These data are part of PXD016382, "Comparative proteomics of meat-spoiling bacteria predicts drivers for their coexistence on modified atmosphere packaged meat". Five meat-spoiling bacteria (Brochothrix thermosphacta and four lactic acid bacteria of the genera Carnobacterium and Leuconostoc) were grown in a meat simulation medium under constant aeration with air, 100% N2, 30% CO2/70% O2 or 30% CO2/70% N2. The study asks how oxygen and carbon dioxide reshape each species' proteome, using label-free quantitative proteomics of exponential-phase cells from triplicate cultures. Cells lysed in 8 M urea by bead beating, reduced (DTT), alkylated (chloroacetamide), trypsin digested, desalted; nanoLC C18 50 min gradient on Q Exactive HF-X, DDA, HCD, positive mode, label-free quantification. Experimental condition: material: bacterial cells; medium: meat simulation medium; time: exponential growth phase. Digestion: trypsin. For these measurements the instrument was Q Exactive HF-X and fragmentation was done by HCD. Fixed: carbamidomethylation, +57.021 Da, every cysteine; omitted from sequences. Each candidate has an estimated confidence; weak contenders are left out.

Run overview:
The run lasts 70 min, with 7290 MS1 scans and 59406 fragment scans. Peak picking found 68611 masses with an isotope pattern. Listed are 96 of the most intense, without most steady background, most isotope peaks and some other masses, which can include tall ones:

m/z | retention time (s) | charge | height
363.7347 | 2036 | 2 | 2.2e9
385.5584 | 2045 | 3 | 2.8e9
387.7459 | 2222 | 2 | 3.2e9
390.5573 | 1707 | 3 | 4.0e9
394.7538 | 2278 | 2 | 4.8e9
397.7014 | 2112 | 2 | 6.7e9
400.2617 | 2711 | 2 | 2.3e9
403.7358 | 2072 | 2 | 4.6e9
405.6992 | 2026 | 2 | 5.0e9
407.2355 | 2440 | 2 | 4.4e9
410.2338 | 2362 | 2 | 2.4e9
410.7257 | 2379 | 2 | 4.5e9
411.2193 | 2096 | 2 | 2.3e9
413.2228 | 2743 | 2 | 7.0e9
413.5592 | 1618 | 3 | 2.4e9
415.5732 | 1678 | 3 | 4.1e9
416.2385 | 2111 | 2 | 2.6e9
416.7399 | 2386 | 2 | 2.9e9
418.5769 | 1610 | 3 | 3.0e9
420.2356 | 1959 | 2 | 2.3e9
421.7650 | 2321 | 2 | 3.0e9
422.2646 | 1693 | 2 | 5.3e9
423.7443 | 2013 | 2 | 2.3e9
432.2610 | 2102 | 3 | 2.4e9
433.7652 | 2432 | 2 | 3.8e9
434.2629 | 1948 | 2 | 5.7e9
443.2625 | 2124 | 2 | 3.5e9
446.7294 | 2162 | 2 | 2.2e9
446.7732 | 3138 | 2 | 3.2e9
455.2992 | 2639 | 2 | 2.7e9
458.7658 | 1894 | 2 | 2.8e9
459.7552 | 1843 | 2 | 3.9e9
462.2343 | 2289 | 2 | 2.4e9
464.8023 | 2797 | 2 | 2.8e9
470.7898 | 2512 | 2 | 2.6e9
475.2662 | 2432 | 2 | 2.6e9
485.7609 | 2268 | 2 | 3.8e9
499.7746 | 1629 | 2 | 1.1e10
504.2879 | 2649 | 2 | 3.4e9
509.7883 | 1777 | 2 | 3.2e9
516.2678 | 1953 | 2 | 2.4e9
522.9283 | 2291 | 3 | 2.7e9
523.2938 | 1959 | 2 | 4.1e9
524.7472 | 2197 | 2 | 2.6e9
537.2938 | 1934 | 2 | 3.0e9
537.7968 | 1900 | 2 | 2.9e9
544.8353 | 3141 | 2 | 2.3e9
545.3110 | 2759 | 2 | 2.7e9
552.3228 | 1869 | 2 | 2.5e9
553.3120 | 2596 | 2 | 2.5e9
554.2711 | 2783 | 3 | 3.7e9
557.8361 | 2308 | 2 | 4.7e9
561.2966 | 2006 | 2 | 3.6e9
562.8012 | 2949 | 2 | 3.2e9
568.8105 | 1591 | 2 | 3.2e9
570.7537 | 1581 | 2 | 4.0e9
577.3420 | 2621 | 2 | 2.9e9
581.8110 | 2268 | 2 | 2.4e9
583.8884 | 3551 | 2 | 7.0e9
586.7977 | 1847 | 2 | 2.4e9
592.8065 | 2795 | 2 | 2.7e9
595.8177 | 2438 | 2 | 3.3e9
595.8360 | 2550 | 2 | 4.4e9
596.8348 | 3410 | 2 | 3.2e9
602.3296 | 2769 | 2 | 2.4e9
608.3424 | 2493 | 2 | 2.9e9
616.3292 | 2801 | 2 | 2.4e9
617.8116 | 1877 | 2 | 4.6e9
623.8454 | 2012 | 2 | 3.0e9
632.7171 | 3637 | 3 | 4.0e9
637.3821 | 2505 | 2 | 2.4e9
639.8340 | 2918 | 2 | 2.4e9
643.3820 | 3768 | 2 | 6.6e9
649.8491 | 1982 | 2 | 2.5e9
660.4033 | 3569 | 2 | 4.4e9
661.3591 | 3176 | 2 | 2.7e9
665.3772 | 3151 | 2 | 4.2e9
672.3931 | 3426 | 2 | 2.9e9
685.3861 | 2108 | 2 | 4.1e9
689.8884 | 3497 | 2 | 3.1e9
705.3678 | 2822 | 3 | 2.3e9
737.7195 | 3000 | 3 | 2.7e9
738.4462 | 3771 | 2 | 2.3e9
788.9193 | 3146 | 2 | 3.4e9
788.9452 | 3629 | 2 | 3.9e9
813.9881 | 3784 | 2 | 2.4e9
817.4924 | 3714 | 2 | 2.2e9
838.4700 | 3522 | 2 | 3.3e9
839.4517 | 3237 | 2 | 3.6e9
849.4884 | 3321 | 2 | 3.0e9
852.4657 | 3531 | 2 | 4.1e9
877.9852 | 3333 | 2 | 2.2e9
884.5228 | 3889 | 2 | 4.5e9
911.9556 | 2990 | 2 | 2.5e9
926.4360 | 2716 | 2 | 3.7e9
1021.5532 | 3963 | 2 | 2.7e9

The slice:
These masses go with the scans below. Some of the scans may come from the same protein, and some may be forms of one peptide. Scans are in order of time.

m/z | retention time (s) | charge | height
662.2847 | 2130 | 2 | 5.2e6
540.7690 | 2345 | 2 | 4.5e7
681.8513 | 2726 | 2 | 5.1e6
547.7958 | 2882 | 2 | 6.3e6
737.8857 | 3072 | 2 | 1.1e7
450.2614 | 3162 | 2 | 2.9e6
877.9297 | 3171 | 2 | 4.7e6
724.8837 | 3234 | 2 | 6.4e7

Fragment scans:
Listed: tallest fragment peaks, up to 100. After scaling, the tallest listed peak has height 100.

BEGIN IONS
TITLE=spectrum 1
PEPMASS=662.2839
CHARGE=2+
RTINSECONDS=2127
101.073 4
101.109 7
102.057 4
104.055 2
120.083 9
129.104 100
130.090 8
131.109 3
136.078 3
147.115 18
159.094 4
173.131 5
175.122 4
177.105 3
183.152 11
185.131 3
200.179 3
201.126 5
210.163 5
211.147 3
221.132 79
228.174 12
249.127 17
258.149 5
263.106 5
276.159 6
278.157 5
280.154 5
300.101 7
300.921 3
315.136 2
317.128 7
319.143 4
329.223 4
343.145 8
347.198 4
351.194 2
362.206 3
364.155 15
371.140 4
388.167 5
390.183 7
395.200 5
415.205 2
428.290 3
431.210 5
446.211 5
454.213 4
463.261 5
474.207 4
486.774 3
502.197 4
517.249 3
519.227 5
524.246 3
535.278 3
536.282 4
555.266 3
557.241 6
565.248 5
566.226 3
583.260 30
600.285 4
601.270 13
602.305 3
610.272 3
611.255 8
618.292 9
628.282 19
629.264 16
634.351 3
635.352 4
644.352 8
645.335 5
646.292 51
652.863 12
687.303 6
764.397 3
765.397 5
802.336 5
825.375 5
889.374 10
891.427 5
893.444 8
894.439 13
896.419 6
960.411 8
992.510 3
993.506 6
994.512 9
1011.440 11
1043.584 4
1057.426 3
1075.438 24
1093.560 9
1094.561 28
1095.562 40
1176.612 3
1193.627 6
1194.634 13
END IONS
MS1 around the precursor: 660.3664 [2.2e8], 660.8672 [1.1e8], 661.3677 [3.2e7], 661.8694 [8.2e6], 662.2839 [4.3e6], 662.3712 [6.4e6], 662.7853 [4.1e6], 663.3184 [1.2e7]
Assignments:
m/z 147.115: y1 +K
m/z 395.200: y3 +M(+15.99)T
m/z 524.246: y4 +E
m/z 802.336: y6 +DY
m/z 889.374: y7 +S
m/z 960.411: y8 +A
m/z 1075.438: y9 +D
m/z 249.127: b2 +TF
m/z 364.155: b3 +D
m/z 129.104: y1-H2O
m/z 130.090: y1-NH3
m/z 825.375: y7-CH4SO
m/z 1011.440: y9-CH4SO
m/z 1057.426: y9-H2O
m/z 221.132: a2
m/z 101.109: imm. K
m/z 102.057: imm. E
m/z 104.055: imm. M
m/z 120.083: imm. F
m/z 136.078: imm. Y
Candidates:
1) TFDASDYEM(+15.99)TK (confidence 99%)

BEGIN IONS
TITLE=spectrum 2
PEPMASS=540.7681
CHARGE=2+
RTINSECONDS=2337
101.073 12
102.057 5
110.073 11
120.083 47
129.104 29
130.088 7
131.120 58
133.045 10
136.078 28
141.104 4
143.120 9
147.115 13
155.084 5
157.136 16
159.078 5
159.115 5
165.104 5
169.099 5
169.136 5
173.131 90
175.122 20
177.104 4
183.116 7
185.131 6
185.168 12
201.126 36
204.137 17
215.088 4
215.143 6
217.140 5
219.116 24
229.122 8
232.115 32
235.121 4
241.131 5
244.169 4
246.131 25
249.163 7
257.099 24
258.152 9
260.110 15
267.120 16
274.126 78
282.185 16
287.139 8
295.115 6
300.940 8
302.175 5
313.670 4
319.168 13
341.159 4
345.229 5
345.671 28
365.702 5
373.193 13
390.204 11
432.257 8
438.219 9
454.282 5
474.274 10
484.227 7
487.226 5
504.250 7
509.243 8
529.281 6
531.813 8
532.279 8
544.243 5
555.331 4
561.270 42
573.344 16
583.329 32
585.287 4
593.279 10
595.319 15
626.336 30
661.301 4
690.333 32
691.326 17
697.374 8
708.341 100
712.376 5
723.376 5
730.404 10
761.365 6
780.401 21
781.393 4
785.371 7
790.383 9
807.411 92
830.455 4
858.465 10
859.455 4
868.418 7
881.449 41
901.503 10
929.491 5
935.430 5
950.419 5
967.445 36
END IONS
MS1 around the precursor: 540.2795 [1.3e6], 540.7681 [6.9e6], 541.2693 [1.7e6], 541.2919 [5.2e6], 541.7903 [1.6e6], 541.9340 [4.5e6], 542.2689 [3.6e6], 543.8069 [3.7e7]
Assignments:
m/z 147.115: y1 +K
m/z 390.204: y3 +NE
m/z 504.250: y4 +N
m/z 561.270: y5 +G
m/z 708.341: y6 +F
m/z 807.411: y7 +V
m/z 967.445: y8 +C
m/z 484.227: y8^2+
m/z 274.126: b2 +IC
m/z 373.193: b3 +V
m/z 129.104: y1-H2O
m/z 130.088: y1-NH3
m/z 258.152: y2-H2O
m/z 487.226: y4-NH3
m/z 544.243: y5-NH3
m/z 690.333: y6-H2O
m/z 345.671: y6-H2O^2+
m/z 790.383: y7-NH3
m/z 950.419: y8-NH3
m/z 246.131: a2
m/z 102.057: imm. E
m/z 120.083: imm. F
m/z 133.045: imm. C(cam)
Candidates:
1) ICVFGNNEK (confidence 99%)

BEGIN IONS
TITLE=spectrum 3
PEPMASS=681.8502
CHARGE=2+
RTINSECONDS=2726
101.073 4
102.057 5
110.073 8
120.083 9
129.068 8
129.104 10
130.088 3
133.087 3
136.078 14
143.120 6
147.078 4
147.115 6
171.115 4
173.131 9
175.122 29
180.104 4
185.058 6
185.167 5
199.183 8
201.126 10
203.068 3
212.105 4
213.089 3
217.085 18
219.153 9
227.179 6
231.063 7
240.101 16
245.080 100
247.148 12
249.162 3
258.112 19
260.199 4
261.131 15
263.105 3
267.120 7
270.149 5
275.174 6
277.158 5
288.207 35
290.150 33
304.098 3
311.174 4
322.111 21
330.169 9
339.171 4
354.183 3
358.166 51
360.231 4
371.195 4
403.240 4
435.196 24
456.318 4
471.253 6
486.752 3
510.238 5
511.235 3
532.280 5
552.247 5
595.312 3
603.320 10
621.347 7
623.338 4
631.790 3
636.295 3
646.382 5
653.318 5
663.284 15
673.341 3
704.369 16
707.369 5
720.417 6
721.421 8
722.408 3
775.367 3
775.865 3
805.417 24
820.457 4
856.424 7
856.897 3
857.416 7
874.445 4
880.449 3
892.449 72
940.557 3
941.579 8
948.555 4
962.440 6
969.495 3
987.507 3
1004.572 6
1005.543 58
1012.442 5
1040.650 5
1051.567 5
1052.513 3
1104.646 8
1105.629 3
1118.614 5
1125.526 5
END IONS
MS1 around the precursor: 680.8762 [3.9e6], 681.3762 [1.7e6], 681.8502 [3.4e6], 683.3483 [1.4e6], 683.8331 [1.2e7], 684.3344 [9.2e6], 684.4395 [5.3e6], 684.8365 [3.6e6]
Assignments:
m/z 175.122: y1 +R
m/z 288.207: y2 +I
m/z 403.240: y3 +D
m/z 532.280: y4 +E
m/z 603.320: y5 +A
m/z 704.369: y6 +T
m/z 805.417: y7 +T
m/z 892.449: y8 +S
m/z 1005.543: y9 +L
m/z 1118.614: y10 +I
m/z 245.080: b2 +DE
m/z 358.166: b3 +I
m/z 471.253: b4 +L
m/z 874.445: y8-H2O
m/z 217.085: a2
m/z 330.169: a3
m/z 673.341: precursor-NH3^2+
m/z 102.057: imm. E
Candidates:
1) DEILSTTAEDIR (confidence 99%)

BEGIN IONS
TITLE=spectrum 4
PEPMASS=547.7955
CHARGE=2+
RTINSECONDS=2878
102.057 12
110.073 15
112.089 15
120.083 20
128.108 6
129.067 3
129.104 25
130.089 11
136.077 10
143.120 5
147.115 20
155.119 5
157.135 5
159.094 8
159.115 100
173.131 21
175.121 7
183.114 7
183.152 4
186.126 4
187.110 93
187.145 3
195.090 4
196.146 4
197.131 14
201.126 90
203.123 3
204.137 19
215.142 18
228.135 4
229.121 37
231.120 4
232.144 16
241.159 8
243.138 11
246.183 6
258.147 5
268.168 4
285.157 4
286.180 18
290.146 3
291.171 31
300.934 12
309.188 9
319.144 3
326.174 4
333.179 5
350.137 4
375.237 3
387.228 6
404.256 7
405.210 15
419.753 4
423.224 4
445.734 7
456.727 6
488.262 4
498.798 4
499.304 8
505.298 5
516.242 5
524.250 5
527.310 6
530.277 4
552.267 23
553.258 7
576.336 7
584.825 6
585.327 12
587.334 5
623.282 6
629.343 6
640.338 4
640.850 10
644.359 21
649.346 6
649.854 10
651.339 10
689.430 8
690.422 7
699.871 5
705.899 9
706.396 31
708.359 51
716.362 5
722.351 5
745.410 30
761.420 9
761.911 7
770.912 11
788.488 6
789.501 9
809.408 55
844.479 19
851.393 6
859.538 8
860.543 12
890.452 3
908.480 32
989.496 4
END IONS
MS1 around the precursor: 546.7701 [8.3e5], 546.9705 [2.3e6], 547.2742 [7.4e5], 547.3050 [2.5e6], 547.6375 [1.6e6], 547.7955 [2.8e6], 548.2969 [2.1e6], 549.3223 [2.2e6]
Assignments: -
Candidates: unknown

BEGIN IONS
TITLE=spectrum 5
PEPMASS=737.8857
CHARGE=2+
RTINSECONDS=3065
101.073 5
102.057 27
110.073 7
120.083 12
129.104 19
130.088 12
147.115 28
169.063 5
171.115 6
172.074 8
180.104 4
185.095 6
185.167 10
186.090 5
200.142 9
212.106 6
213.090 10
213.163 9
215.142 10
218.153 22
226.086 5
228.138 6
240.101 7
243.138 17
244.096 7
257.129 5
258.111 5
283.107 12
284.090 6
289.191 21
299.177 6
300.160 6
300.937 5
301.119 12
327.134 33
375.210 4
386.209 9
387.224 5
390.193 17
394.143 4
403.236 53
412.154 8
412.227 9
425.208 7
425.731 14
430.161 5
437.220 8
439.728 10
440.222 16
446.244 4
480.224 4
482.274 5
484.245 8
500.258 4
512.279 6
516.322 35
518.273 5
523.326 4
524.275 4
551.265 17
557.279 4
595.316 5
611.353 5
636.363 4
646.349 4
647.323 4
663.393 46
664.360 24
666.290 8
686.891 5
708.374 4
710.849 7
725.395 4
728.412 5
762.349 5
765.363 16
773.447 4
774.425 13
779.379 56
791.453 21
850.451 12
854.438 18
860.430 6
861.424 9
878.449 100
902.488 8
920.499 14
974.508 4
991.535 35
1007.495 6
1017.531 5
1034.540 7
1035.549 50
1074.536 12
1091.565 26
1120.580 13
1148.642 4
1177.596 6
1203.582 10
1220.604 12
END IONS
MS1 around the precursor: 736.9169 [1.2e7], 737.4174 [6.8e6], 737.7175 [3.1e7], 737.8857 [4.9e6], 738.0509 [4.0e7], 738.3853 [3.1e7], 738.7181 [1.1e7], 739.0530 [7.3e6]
Assignments:
m/z 147.115: y1 +K
m/z 425.208: y3 +YD
m/z 524.275: y4 +V
m/z 595.316: y5 +A
m/z 1035.549: y9
m/z 518.273: y9^2+
m/z 1148.642: y10 +L
m/z 213.090: b2 +DP
m/z 327.134: b3 +N
m/z 440.222: b4 +L
m/z 129.104: y1-H2O
m/z 130.088: y1-NH3
m/z 1017.531: y9-H2O
m/z 185.095: a2
m/z 412.227: a4
m/z 102.057: imm. E
Candidates:
1) DPNLPETLAVYDK (confidence 90%)
Likely co-fragmented peptide: LGEHNIDVLEGNEQFINAAK, charge 3, m/z 737.72; its peaks: b2 171.115, y2 218.153, y3 289.191, b3 300.160, y4 403.236, b4 437.220, y5 516.322, b5 551.265, y6 663.393, b7 779.379, y7 791.453, b8 878.449, y8 920.499, b9 991.535, y9 1034.540, y10 1091.565, b10 1120.580, b11 1177.596, y11 1220.604

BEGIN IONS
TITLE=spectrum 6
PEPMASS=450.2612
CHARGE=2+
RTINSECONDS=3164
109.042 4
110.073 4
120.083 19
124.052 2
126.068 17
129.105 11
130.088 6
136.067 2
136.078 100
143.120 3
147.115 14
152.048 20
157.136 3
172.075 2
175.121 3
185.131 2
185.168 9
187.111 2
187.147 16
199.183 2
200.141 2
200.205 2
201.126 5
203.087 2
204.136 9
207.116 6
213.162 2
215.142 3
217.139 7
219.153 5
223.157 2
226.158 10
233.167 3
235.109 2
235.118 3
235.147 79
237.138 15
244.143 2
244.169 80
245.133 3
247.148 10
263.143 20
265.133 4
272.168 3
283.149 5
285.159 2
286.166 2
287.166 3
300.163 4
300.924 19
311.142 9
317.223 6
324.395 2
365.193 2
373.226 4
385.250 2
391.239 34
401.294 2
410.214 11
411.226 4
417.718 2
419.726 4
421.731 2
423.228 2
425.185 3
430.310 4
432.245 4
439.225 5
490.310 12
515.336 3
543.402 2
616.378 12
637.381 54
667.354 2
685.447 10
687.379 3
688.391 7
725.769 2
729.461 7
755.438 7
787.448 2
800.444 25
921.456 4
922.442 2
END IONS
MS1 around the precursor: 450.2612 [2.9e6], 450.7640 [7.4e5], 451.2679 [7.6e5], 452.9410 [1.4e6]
Assignments:
m/z 147.115: y1 +K
m/z 244.169: y2 +P
m/z 391.239: y3 +F
m/z 490.310: y4 +V
m/z 637.381: y5 +F
m/z 800.444: y6 +Y
m/z 263.143: b2 +VY
m/z 410.214: b3 +F
m/z 129.105: y1-H2O
m/z 130.088: y1-NH3
m/z 226.158: y2-H2O
m/z 373.226: y3-H2O
m/z 245.133: b2-H2O
m/z 235.147: a2
m/z 219.153: internal FV-CO
m/z 247.148: internal FV
m/z 283.149: internal YF-CO
m/z 311.142: internal YF
m/z 120.083: imm. F
m/z 136.078: imm. Y
Candidates:
1) VYFVFPK (confidence 99%)

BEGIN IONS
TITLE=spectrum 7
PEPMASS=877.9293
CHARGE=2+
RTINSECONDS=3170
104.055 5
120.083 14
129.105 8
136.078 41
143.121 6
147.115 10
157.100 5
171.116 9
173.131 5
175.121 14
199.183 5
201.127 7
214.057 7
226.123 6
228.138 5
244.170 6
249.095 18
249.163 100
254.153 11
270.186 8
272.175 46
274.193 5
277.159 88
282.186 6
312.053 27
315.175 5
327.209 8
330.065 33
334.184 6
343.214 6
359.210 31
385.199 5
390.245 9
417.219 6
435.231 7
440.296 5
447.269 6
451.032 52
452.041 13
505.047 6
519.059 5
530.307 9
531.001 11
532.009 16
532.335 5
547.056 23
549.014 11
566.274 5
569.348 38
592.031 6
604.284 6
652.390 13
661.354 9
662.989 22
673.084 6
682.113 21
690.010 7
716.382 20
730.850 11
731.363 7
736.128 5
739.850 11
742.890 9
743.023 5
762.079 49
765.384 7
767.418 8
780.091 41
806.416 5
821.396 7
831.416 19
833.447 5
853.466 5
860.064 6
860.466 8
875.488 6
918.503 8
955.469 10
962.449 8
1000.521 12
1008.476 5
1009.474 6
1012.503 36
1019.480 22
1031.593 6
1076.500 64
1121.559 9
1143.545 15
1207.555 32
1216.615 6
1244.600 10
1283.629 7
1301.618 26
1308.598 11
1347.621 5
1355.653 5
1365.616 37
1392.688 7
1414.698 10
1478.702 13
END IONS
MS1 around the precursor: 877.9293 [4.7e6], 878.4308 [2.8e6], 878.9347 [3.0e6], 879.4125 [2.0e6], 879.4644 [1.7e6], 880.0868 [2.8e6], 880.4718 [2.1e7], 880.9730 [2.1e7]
Assignments:
m/z 175.121: y1 +R
m/z 272.175: y2 +P
m/z 359.210: y3 +S
m/z 569.348: y5 +PL
m/z 716.382: y6 +M(+15.99)
m/z 831.416: y7 +D
m/z 962.449: y8 +M
m/z 1019.480: y9 +G
m/z 1076.500: y10 +G
m/z 1207.555: y11 +M
m/z 1308.598: y12 +T
m/z 1365.616: y13 +G
m/z 1478.702: y14 +I
m/z 739.850: y14^2+
m/z 277.159: b2 +YI
m/z 390.245: b3 +I
m/z 447.269: b4 +G
m/z 652.390: y6-CH4SO
m/z 767.418: y7-CH4SO
m/z 1012.503: y10-CH4SO
m/z 1143.545: y11-CH4SO
m/z 1244.600: y12-CH4SO
m/z 1301.618: y13-CH4SO
m/z 1414.698: y14-CH4SO
m/z 730.850: y14-H2O^2+
m/z 530.307: b5-H2O
m/z 661.354: b6-H2O
m/z 249.163: a2
m/z 143.121: internal IG-CO
m/z 171.116: internal IG
m/z 173.131: internal LS-CO
m/z 201.127: internal LS
m/z 104.055: imm. M
m/z 136.078: imm. Y
Candidates:
1) YIIGTMGGMDM(+15.99)PLSPR (confidence 99%)

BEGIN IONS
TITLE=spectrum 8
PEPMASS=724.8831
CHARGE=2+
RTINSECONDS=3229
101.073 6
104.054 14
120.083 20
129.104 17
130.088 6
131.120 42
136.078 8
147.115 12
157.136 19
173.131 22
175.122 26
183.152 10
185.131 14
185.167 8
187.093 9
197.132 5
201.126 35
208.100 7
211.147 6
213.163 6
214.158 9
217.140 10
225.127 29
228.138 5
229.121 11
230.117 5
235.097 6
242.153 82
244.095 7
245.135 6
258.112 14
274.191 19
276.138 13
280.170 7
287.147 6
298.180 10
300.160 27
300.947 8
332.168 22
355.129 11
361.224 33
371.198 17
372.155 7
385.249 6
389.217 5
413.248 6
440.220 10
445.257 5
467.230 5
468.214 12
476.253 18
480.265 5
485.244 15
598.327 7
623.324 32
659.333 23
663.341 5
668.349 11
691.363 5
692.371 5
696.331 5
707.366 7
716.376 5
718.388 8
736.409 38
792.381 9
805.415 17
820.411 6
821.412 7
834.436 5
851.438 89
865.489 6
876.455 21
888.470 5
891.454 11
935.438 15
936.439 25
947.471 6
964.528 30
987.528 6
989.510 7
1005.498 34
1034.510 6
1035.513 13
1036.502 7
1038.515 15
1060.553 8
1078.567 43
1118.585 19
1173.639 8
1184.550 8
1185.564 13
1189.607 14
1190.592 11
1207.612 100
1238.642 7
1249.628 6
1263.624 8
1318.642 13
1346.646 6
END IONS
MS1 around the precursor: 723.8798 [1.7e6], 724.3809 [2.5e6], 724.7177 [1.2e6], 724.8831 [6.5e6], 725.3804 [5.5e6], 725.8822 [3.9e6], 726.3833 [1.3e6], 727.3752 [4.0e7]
Assignments:
m/z 175.122: y1 +R
m/z 274.191: y2 +V
m/z 361.224: y3 +S
m/z 476.253: y4 +D
m/z 623.324: y5 +F
m/z 736.409: y6 +L
m/z 851.438: y7 +D
m/z 964.528: y8 +I
m/z 1078.567: y9 +N
m/z 1207.612: y10 +E
m/z 242.153: b2 +IQ
m/z 371.198: b3 +E
m/z 485.244: b4 +N
m/z 598.327: b5 +I
m/z 1060.553: y9-H2O
m/z 1189.607: y10-H2O
m/z 1190.592: y10-NH3
m/z 1318.642: y11-NH3
m/z 659.333: y11-H2O^2+
m/z 225.127: b2-NH3
m/z 467.230: b4-H2O
m/z 468.214: b4-NH3
m/z 696.331: b6-NH3
m/z 214.158: a2
m/z 716.376: precursor-NH3^2+
m/z 228.138: internal NI
m/z 229.121: internal ID
m/z 230.117: internal QE-CO
m/z 244.095: internal EN
m/z 258.112: internal QE
m/z 372.155: internal QEN
m/z 101.073: imm. Q
m/z 120.083: imm. F
Candidates:
1) IQENIDLFDSVR (confidence 99%)
Likely co-fragmented peptide: SLMIEASSIEDVR, charge 2, m/z 725.38; its peaks: b2 201.126, b3 332.168, y3 389.217, b4 445.257, y6 718.388, y7 805.415, y8 876.455, y9 1005.498, y10 1118.585, y11 1249.628

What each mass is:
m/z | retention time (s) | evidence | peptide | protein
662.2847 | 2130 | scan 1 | TFDASDYEM(+15.99)TK | Peptidase M16 (A0A1D2KBB4)
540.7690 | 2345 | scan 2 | ICVFGNNEK | Peptidase M16 (A0A1D2KBB4)
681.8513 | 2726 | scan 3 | DEILSTTAEDIR | Peptidase M16 (A0A1D2KBB4)
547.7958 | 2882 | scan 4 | unassigned | -
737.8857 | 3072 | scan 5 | DPNLPETLAVYDK | Peptidase M16 (A0A1D2KBB4)
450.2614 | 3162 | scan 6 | VYFVFPK | tcyJ
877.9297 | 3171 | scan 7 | YIIGTMGGMDM(+15.99)PLSPR | Peptidase M16 (A0A1D2KBB4)
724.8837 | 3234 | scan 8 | IQENIDLFDSVR | Peptidase M16 (A0A1D2KBB4)

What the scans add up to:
- Scans 1, 2, 3, 5, 7 and 8: 6 peptides of Peptidase M16 (CNY62_03405, A0A1D2KBB4). These scans cover residues 857-869, 876-902, 926-937 and 952-972 of its 974 residues.